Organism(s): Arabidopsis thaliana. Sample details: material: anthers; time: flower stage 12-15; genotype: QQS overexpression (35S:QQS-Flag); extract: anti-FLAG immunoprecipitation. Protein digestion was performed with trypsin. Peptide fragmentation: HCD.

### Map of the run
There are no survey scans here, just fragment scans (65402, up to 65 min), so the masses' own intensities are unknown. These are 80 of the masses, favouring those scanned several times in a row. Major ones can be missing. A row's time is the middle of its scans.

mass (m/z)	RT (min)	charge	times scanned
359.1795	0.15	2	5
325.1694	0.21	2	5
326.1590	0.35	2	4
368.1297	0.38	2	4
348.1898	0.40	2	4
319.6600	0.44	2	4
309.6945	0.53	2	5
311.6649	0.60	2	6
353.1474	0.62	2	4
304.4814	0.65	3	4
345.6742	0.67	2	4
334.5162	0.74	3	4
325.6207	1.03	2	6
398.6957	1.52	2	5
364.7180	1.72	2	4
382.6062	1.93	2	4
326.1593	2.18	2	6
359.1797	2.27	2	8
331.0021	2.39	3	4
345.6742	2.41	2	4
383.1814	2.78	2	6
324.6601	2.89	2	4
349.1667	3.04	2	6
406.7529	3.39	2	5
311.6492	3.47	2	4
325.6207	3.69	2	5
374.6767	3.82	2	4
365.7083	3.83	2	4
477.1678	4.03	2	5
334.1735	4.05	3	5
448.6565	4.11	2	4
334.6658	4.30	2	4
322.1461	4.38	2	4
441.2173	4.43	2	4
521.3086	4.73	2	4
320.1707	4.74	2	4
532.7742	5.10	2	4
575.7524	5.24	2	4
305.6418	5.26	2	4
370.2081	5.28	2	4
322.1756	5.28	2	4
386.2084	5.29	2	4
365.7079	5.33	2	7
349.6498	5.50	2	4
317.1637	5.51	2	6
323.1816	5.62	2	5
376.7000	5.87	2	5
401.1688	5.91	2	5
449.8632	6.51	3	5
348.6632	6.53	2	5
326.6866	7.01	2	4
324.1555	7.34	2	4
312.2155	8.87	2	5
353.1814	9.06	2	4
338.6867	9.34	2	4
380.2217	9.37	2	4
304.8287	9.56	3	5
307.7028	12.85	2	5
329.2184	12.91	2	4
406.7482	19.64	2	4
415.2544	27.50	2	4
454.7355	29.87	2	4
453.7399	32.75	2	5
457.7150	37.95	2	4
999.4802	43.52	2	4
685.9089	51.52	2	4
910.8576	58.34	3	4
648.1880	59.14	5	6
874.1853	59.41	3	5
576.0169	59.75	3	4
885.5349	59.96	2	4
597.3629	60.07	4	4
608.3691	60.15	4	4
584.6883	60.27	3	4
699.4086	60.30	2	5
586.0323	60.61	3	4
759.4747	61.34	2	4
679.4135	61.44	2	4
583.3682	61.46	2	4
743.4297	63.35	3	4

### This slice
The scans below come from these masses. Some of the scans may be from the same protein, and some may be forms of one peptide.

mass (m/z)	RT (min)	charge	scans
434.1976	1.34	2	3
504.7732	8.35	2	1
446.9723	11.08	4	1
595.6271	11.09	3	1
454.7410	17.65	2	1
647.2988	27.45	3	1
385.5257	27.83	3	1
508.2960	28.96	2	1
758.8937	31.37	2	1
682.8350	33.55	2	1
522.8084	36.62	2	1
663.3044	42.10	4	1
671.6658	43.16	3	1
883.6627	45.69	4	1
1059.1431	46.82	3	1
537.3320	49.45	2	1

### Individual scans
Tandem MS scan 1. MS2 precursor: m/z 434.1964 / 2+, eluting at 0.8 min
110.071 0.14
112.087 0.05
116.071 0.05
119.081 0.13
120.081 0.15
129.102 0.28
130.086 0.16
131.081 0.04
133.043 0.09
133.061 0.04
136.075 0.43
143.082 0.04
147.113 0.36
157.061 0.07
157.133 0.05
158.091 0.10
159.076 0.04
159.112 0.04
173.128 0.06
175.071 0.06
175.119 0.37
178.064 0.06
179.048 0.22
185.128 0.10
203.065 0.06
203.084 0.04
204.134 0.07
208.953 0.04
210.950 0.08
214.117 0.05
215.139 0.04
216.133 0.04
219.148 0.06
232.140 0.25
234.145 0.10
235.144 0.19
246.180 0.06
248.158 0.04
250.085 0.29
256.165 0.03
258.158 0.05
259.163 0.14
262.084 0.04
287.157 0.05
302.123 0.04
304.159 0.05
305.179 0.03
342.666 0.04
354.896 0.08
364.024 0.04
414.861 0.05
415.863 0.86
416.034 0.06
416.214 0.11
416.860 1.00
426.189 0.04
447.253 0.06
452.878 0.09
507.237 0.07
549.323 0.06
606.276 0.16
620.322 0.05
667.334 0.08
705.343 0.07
Identified fragments: 147.113: y1 +K, 234.145: y2 +S, 305.179: y3 +A, 507.237: y5 +SD, 262.084: b2 +TC[+57.0215], 129.102: y1-H2O, 130.086: y1-NH3, 216.133: y2-H2O, 133.043: imm. C(cam)
Assignment: TC[+57.0215]VSDASK (very likely)
From: Non-specific phospholipase C5 (NPC5, Q9S816)

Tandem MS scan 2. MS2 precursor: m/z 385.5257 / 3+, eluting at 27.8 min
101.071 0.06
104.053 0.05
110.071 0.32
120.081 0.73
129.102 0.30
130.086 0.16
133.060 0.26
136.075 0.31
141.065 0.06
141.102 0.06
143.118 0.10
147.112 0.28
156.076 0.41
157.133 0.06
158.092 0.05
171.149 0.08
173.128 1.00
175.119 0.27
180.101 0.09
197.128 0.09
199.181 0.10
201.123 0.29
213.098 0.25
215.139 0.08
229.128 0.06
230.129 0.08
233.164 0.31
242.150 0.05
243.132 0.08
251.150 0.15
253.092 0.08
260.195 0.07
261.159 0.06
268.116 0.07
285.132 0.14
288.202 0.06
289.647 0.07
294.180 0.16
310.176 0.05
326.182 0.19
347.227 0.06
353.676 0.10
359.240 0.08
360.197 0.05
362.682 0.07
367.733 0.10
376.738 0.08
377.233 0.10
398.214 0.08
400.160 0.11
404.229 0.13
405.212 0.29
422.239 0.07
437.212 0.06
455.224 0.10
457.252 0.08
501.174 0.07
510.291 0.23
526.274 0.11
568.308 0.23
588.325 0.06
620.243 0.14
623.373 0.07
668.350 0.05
Identified fragments: 147.112: y1 +K, 294.180: y2 +F, 422.239: y3 +Q, 285.132: b2 +FH, 400.160: b3 +D, 620.243: b5 +YG, 129.102: y1-H2O, 130.086: y1-NH3, 404.229: y3-H2O, 405.212: y3-NH3, 101.071: imm. Q, 110.071: imm. H, 120.081: imm. F, 136.075: imm. Y
Assignment: FHDYGLQFK (near certain)
From: Non-specific phospholipase C5 (NPC5, Q9S816)

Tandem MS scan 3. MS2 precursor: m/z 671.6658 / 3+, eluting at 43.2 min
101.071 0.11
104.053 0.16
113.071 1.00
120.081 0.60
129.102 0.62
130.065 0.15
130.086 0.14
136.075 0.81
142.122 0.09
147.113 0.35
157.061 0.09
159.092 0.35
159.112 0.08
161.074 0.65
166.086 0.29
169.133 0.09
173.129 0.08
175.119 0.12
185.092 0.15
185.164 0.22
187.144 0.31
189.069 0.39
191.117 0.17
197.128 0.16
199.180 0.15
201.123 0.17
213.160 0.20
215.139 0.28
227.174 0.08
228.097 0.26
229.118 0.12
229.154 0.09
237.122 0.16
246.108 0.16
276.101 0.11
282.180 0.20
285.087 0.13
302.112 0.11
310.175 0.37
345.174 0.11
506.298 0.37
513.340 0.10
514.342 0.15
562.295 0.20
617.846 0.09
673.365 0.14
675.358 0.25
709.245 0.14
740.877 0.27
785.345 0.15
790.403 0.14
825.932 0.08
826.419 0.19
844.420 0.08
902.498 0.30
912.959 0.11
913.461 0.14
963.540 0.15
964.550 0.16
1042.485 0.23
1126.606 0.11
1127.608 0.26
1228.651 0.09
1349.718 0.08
Identified fragments: 147.113: y1 +K, 310.175: y2 +Y, 506.298: y4 +PV, 902.498: y8, 617.846: y11²⁺ +GFK, 1349.718: y12 +N[+0.9840], 675.358: y12²⁺, 740.877: y13²⁺ +M, 825.932: y15²⁺ +AV, 912.959: y17²⁺ +SS, 189.069: b2 +GM, 276.101: b3 +S, 129.102: y1-H2O, 130.086: y1-NH3, 161.074: a2, 228.097: SSA-H2O internal, 246.108: SSA internal, 282.180: ALP internal, 345.174: SSAV internal, 104.053: imm. M, 120.081: imm. F, 136.075: imm. Y, 913.461: y17²⁺ 13C
Assignment: GMSSAVMN[+0.9840]GFKPDALPVYK (near certain)
From: Non-specific phospholipase C5 (NPC5, Q9S816)

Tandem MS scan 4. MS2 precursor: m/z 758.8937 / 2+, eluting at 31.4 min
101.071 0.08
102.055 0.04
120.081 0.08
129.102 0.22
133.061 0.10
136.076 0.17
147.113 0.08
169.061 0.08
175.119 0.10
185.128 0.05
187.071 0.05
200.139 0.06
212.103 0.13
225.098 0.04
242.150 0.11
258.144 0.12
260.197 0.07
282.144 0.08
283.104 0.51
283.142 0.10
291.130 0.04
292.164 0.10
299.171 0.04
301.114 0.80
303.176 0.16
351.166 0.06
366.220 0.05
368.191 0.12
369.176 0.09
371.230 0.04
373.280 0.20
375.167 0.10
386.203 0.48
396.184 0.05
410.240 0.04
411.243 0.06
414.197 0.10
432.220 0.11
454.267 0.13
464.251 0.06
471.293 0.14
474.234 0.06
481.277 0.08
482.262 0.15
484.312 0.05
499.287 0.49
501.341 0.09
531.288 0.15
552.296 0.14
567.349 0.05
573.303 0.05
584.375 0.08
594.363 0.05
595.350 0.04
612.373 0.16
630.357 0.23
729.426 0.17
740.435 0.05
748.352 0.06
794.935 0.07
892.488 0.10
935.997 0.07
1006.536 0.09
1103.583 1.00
Identified fragments: 175.119: y1 +R, 303.176: y2 +Q, 432.220: y3 +E, 531.288: y4 +V, 630.357: y5 +V, 729.426: y6 +V, 892.488: y7 +Y, 1006.536: y8 +N, 1103.583: y9 +P, 552.296: y9²⁺, 187.071: b2 +EG, 301.114: b3 +N, 414.197: b4 +L, 169.061: b2-H2O, 283.104: b3-H2O, 396.184: b4-H2O, 102.055: a1, 386.203: a4, 212.103: PN internal, 375.167: PNY internal, 474.234: PNYV internal, 573.303: PNYVV internal, 101.071: imm. Q, 136.076: imm. Y
Assignment: EGNLPNYVVVEQR (near certain)
From: Non-specific phospholipase C5 (NPC5, Q9S816)

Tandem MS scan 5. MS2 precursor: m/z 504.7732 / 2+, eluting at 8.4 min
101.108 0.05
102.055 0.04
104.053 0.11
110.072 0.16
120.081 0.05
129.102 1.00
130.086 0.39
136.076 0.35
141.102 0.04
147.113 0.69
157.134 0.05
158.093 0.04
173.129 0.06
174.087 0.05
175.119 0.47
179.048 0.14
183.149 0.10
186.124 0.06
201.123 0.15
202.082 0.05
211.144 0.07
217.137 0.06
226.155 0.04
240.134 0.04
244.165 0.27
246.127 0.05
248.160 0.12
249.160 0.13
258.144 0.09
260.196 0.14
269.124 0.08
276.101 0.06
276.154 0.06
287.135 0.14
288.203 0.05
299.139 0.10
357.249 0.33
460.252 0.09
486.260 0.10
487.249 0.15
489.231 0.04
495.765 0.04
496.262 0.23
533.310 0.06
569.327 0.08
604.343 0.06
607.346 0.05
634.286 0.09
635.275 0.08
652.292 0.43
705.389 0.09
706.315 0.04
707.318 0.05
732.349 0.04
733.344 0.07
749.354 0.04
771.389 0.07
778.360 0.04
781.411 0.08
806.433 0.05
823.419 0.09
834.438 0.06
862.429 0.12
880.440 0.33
Identified fragments: 147.113: y1 +K, 260.196: y2 +I, 357.249: y3 +P, 607.346: y5 +SY, 823.419: y7 +SE, 880.440: y8 +G, 186.124: b2 +KG, 489.231: b5 +SES, 652.292: b6 +Y, 862.429: b8 +PI, 129.102: y1-H2O, 130.086: y1-NH3, 634.286: b6-H2O, 101.108: a1, 834.438: a8, 495.765: parent-H2O²⁺, 496.262: parent-NH3²⁺, 183.149: PI-CO internal, 211.144: PI internal, 102.055: imm. E, 136.076: imm. Y
Assignment: KGSESYPIK (near certain)
From: Non-specific phospholipase C5 (NPC5, Q9S816)

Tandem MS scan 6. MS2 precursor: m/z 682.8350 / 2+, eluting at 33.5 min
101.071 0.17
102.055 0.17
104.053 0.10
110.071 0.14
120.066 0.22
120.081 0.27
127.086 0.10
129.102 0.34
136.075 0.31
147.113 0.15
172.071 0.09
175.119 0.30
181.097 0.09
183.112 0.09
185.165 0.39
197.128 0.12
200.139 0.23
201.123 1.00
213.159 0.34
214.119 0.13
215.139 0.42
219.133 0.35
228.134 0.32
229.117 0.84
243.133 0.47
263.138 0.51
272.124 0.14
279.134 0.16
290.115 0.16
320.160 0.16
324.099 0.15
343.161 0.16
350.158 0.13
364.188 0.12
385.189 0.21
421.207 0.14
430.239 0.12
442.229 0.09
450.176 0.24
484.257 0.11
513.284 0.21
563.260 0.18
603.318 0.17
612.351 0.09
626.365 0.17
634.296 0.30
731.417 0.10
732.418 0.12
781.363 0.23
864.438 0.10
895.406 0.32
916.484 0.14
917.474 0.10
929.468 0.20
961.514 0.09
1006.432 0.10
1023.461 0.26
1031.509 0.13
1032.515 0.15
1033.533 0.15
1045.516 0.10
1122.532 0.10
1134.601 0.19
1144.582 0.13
Identified fragments: 175.119: y1 +R, 450.176: y3 +C[+57.0215]D, 563.260: y4 +I, 634.296: y5 +A, 781.363: y6 +F, 895.406: y7 +N, 1023.461: y8 +Q, 1122.532: y9 +V, 243.133: b2 +EL, 1006.432: y8-NH3, 102.055: a1, 215.139: a2, 101.071: imm. Q, 120.081: imm. F
Assignment: ELVQNFAIC[+57.0215]DR (near certain)
From: Non-specific phospholipase C5 (NPC5, Q9S816) (or a close relative)

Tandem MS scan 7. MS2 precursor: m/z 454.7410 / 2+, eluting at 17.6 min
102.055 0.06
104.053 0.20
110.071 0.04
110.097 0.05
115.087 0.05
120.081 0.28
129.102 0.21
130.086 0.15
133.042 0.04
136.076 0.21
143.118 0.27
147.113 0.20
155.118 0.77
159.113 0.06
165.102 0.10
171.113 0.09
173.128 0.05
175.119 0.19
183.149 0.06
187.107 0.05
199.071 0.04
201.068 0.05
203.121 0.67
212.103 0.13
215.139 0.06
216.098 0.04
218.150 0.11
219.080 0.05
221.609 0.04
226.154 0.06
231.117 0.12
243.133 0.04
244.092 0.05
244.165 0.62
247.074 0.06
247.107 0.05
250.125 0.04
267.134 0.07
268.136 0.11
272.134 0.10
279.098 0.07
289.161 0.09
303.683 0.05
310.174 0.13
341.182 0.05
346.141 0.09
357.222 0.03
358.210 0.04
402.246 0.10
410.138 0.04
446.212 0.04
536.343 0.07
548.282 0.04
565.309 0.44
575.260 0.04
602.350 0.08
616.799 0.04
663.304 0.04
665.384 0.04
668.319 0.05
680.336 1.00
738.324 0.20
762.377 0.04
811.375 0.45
Identified fragments: 147.113: y1 +K, 310.174: y2 +Y, 536.343: y4 +LL, 665.384: y5 +E, 244.092: b2 +NE, 129.102: y1-H2O, 130.086: y1-NH3, 216.098: a2, 102.055: imm. E, 136.076: imm. Y
Assignment: NEELLYK (very likely)
From: Non-specific phospholipase C5 (NPC5, Q9S816)

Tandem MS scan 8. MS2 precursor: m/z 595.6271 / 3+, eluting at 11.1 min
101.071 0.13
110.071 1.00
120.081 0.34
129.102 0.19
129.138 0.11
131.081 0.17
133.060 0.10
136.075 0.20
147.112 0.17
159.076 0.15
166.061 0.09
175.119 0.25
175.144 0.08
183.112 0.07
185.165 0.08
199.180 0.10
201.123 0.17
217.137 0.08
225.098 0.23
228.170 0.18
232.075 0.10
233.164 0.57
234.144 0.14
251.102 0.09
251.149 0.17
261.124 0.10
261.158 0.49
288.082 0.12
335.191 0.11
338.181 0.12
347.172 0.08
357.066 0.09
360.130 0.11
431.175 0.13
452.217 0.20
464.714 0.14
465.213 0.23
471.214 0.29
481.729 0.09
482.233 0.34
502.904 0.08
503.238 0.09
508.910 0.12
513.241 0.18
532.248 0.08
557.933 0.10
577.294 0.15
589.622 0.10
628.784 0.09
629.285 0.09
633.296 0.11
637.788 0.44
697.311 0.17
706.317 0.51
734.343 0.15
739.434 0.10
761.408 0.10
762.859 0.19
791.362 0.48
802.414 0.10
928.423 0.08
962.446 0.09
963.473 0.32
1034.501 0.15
Identified fragments: 175.119: y1 +R, 532.248: y4 +NNE, 633.296: y5 +T, 734.343: y6 +T, 791.362: y7 +G, 928.423: y8 +H, 464.714: y8²⁺, 637.788: y12²⁺, 706.317: y13²⁺ +H, 471.214: y13³⁺, 762.859: y14²⁺ +I, 508.910: y14³⁺, 557.933: y15³⁺ +F, 261.158: b2 +LF, 335.191: b6²⁺, 628.784: y12-H2O²⁺, 697.311: y13-H2O²⁺, 233.164: a2, 589.622: parent-H2O³⁺, 131.081: SA-CO internal, 159.076: SA internal, 225.098: HS internal, 251.149: IH internal, 338.181: IHS internal, 110.071: imm. H, 120.081: imm. F, 629.285: y12-H2O²⁺ 13C
Assignment: LFIHSATSHGTTNNER (near certain)
From: Non-specific phospholipase C5 (NPC5, Q9S816)

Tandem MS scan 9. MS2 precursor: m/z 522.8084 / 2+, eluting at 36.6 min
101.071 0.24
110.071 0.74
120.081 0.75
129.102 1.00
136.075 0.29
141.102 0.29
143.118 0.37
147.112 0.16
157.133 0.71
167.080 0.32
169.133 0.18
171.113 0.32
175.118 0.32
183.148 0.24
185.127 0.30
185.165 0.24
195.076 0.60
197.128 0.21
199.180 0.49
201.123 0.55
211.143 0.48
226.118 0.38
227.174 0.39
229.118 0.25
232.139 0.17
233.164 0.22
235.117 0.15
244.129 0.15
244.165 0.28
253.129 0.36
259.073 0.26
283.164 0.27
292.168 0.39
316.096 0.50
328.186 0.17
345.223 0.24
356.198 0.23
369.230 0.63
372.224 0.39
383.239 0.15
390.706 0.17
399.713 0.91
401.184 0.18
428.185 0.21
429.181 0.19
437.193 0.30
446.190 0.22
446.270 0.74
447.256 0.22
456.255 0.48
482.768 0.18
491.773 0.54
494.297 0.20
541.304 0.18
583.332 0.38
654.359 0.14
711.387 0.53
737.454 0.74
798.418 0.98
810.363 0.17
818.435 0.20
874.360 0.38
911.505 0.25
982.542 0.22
Identified fragments: 147.112: y1 +K, 372.224: y3 +PQ, 818.435: y7, 227.174: b2 +LL, 129.102: y1-H2O, 199.180: a2, 101.071: imm. Q, 120.081: imm. F
Assignment: LLLEGFPQK (toss-up) / LLIEGFPQK (toss-up)
The sequence fits with Ile and with Leu.
From: Non-specific phospholipase C5 (NPC5, Q9S816) (or a close relative), if the peptide is right

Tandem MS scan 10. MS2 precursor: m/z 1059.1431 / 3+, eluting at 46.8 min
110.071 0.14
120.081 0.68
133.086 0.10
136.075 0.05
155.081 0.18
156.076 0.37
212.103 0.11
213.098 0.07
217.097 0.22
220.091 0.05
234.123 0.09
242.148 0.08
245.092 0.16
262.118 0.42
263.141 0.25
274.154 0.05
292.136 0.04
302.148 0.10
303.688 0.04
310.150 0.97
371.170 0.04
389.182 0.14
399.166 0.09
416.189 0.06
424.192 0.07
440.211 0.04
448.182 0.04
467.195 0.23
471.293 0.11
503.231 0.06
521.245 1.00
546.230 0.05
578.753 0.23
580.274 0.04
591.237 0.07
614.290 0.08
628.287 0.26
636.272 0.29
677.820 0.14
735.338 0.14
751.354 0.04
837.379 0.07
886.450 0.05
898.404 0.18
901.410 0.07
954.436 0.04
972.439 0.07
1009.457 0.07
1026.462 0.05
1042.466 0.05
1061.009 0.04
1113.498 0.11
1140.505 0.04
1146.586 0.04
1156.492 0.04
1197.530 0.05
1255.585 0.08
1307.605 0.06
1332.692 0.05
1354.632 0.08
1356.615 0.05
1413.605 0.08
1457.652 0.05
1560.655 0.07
Identified fragments: 156.076: y1 +H, 213.098: y2 +G, 310.150: y3 +P, 424.192: y4 +N, 521.245: y5 +P, 636.272: y6 +D, 735.338: y7 +V, 898.404: y8 +Y, 1026.462: y9 +Q, 1113.498: y10 +S, 1413.605: y13 +GDQ, 1560.655: y14 +F, 1457.652: y27²⁺, 262.118: b2 +FN, 416.189: b4 +PG, 245.092: b2-NH3, 399.166: b4-NH3, 546.230: b5-NH3, 901.410: b17-H2O²⁺, 234.123: a2, 155.081: PG internal, 212.103: NP internal, 263.141: YV internal, 302.148: PGF internal, 389.182: PGFS internal, 448.182: FGDQ internal, 591.237: PGFSSD internal, 110.071: imm. H, 120.081: imm. F, 136.075: imm. Y
Assignment: FNPGFSSDLNSHNVVFGDQSQYVDPNPGH (near certain)
From: Non-specific phospholipase C5 (NPC5, Q9S816)

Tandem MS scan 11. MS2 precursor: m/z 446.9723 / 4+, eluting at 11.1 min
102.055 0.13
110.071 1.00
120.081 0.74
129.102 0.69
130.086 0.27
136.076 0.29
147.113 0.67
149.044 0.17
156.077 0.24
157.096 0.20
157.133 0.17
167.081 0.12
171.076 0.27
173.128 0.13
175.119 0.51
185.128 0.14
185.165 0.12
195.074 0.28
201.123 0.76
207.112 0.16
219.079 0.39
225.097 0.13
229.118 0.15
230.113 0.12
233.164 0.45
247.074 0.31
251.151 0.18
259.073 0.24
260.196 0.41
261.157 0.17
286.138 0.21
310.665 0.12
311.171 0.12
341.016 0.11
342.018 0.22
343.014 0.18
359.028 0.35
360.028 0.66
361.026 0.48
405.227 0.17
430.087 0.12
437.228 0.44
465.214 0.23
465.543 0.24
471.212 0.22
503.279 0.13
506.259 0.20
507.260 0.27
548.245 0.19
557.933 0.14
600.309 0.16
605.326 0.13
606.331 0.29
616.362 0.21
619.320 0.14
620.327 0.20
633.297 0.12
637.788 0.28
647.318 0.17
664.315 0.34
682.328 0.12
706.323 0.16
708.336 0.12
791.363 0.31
The same neutral mass as scan 8, at another charge and at about the same time. Recurring here: scan 8's b2, y1, y5, y7, y12²⁺, y13²⁺, y13³⁺ and y15³⁺.
Identified fragments: 175.119: y1 +R, 633.297: y5, 791.363: y7 +GT, 637.788: y12²⁺, 706.323: y13²⁺ +H, 471.212: y13³⁺, 557.933: y15³⁺ +FI, 261.157: b2 +LF, 233.164: a2, 102.055: imm. E, 110.071: imm. H, 120.081: imm. F
Assignment: LFIHSATSHGTTNNER (very likely)
From: Non-specific phospholipase C5 (NPC5, Q9S816)

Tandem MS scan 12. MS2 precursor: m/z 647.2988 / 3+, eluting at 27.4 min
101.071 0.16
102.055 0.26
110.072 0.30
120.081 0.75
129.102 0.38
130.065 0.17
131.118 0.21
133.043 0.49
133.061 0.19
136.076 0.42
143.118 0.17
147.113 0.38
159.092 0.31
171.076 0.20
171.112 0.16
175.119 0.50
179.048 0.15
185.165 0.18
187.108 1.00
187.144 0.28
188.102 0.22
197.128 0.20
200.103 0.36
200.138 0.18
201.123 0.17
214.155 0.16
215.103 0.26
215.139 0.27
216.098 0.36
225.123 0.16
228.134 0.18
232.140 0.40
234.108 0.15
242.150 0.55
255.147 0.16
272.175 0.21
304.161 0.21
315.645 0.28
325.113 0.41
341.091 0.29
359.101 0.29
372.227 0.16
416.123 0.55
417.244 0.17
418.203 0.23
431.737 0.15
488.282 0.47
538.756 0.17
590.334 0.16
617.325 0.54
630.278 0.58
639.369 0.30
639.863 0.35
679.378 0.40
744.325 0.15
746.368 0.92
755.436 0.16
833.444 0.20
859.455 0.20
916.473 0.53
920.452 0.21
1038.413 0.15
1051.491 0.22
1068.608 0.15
Identified fragments: 175.119: y1 +R, 232.140: y2 +G, 418.203: y4 +AD, 630.278: y6 +PD, 315.645: y6²⁺, 744.325: y7 +N, 215.103: b2 +DV, 920.452: b9, 187.108: a2, 101.071: imm. Q, 102.055: imm. E, 110.072: imm. H, 120.081: imm. F
Assignment: DVANAHIQAFENPDADGR (very likely)
From: Cinnamyl alcohol dehydrogenase, putative; 82967-79323 (F5D21.12, Q9C8J3)
Likely also present: ESC[+57.0215]GLEEALER [z=2] - 304.161: y2, 417.244: y3, 488.282: y4, 617.325: y5, 746.368: y6, 859.455: y7, 916.473: y8

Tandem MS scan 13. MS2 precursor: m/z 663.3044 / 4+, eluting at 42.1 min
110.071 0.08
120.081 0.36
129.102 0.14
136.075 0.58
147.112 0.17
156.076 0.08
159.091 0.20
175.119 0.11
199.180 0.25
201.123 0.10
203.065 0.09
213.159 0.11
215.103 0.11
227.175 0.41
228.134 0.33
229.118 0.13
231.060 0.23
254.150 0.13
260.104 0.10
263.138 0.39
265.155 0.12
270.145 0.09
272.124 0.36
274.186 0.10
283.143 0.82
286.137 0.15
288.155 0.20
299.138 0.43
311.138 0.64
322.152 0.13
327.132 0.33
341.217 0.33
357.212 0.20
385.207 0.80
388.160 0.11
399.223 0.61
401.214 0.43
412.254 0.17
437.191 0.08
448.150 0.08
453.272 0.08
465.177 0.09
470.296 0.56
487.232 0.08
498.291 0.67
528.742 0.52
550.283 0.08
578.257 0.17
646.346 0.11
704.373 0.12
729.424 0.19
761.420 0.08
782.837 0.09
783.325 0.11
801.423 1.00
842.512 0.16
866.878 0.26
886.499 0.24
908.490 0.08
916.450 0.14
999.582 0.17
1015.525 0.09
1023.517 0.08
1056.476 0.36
Identified fragments: 147.112: y1 +K, 782.837: y14²⁺, 866.878: y16²⁺ +PA, 465.177: b3 +WYD, 578.257: b4 +L, 1015.525: b8, 129.102: y1-H2O, 322.152: a2, 110.071: imm. H, 136.075: imm. Y, 159.091: imm. W
Assignment: WYDLLLNPANDDHPSHDVSEGQK (very likely)
From: Non-specific phospholipase C5 (NPC5, Q9S816)

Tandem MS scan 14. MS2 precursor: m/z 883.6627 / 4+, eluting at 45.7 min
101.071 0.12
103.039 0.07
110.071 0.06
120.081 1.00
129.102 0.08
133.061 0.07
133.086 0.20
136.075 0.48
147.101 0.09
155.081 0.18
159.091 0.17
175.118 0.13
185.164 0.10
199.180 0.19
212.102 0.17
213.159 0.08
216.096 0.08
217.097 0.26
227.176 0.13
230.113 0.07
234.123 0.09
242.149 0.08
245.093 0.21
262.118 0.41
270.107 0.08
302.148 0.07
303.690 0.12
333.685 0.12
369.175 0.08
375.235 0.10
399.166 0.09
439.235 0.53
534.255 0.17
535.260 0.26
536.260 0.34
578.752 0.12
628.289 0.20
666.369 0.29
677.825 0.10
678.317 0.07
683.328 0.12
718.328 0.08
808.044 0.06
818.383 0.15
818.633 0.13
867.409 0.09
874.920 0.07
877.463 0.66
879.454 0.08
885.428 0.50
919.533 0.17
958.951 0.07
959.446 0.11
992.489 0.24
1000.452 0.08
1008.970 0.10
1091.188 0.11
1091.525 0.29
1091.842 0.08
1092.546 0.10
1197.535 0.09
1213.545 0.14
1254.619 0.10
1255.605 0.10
Against scan 10, this peptide measures about 356.21 Da heavier. Shared peaks include scan 10's b2. Shifted by that mass: that scan's y3 to 666.369 (y6 here), y5 to 877.463 (y8 here), y6 to 992.489 (y9 here), y8 to 1254.619 (y11 here).
Identified fragments: 175.118: y1 +R, 375.235: y3 +SI, 666.369: y6 +PGH, 333.685: y6²⁺, 877.463: y8 +PN, 439.235: y8²⁺, 992.489: y9 +D, 1254.619: y11 +YV, 958.951: y17²⁺, 818.383: y22³⁺, 262.118: b2 +FN, 683.328: y12-NH3²⁺, 245.093: b2-NH3, 399.166: b4-NH3, 234.123: a2, 155.081: PG internal, 212.102: NP internal, 216.096: QS internal, 302.148: PGF internal, 101.071: imm. Q, 110.071: imm. H, 120.081: imm. F, 136.075: imm. Y, 959.446: y17²⁺ 13C
Assignment: FNPGFSSDLNSHNVVFGDQSQYVDPNPGHSIR (very likely)
From: Non-specific phospholipase C5 (NPC5, Q9S816)

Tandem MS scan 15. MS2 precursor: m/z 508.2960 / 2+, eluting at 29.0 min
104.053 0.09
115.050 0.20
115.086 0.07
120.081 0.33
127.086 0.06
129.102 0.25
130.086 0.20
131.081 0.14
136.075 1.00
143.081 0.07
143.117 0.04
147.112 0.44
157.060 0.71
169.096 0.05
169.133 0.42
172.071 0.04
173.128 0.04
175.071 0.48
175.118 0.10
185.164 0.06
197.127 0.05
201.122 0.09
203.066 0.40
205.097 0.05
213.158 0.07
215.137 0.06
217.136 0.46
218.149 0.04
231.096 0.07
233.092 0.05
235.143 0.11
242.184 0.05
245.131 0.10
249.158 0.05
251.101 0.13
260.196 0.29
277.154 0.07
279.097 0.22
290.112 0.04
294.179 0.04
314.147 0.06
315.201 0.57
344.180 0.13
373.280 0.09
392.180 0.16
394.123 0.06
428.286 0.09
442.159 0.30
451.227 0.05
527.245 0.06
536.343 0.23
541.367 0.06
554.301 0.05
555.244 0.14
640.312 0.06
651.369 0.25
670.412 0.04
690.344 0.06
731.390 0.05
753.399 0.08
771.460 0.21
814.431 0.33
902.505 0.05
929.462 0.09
Identified fragments: 147.112: y1 +K, 218.149: y2 +A, 315.201: y3 +P, 428.286: y4 +L, 541.367: y5 +I, 670.412: y6 +E, 771.460: y7 +T, 902.505: y8 +M, 245.131: b2 +IM, 129.102: y1-H2O, 130.086: y1-NH3, 201.122: y2-NH3, 217.136: a2, 344.180: TEI internal, 104.053: imm. M
Assignment: IMTEILPAK (near certain)
From: Peptide methionine sulfoxide reductase A3 (MSRA3, Q9LY14)

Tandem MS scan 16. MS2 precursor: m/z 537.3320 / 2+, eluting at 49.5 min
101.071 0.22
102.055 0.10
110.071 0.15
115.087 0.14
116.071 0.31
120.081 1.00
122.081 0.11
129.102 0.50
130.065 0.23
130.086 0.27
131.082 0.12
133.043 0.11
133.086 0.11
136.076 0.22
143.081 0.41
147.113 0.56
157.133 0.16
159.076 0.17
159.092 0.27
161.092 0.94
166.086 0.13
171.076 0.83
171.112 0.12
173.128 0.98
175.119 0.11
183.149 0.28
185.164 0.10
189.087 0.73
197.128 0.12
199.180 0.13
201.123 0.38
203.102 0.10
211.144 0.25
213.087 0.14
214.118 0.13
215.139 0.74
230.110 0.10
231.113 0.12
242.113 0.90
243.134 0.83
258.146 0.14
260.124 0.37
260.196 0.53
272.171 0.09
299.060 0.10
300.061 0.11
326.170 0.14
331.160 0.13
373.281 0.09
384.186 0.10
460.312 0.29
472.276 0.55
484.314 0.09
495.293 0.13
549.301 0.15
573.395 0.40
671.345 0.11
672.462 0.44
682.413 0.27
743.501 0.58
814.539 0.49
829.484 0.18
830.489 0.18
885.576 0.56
Identified fragments: 147.113: y1 +K, 260.196: y2 +I, 373.281: y3 +L, 460.312: y4 +S, 573.395: y5 +L, 672.462: y6 +V, 743.501: y7 +A, 814.539: y8 +A, 885.576: y9 +A, 189.087: b2 +TS, 260.124: b3 +A, 331.160: b4 +A, 129.102: y1-H2O, 130.086: y1-NH3, 171.076: b2-H2O, 242.113: b3-H2O, 384.186: b5-H2O, 161.092: a2, 115.087: AA-CO internal, 131.082: SA-CO internal, 143.081: AA internal, 159.076: SA internal, 171.112: AV internal, 173.128: LS-CO internal, 201.123: LS internal, 214.118: AAA internal
Assignment: TSAAAVLSLIK (near certain)
From: Cinnamyl alcohol dehydrogenase, putative; 82967-79323 (F5D21.12, Q9C8J3)

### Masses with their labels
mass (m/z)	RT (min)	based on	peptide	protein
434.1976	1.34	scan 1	TC[+57.0215]VSDASK	NPC5
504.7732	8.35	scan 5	KGSESYPIK	NPC5
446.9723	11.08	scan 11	LFIHSATSHGTTNNER	NPC5
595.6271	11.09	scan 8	LFIHSATSHGTTNNER	NPC5
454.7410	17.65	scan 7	NEELLYK	NPC5
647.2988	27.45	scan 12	DVANAHIQAFENPDADGR	F5D21.12
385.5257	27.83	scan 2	FHDYGLQFK	NPC5
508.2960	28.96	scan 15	IMTEILPAK	MSRA3
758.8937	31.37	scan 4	EGNLPNYVVVEQR	NPC5
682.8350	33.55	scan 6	ELVQNFAIC[+57.0215]DR	NPC5 (or a close relative)
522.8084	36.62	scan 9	LLLEGFPQK (only a guess)	NPC5 (or a close relative), if the peptide is right
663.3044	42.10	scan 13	WYDLLLNPANDDHPSHDVSEGQK	NPC5
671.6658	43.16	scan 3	GMSSAVMN[+0.9840]GFKPDALPVYK	NPC5
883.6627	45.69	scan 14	FNPGFSSDLNSHNVVFGDQSQYVDPNPGHSIR	NPC5
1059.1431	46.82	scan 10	FNPGFSSDLNSHNVVFGDQSQYVDPNPGH	NPC5
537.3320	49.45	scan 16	TSAAAVLSLIK	F5D21.12

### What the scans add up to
- Scans 1, 2, 3, 4, 5, 6, 7, 8, 10, 11, 13 and 14: 11 peptides of Non-specific phospholipase C5 (NPC5, Q9S816). These scans cover residues 6-14, 50-81, 119-148, 162-177, 225-233, 238-273, 447-453 and 458-465 of its 521 residues. 1 of the peptides could also come from a close relative. Scan 9 may belong here too.
- Scans 12 and 16: 2 peptides of Cinnamyl alcohol dehydrogenase, putative; 82967-79323 (F5D21.12, Q9C8J3). These scans cover residues 689-699 and 716-733 of its 809 residues.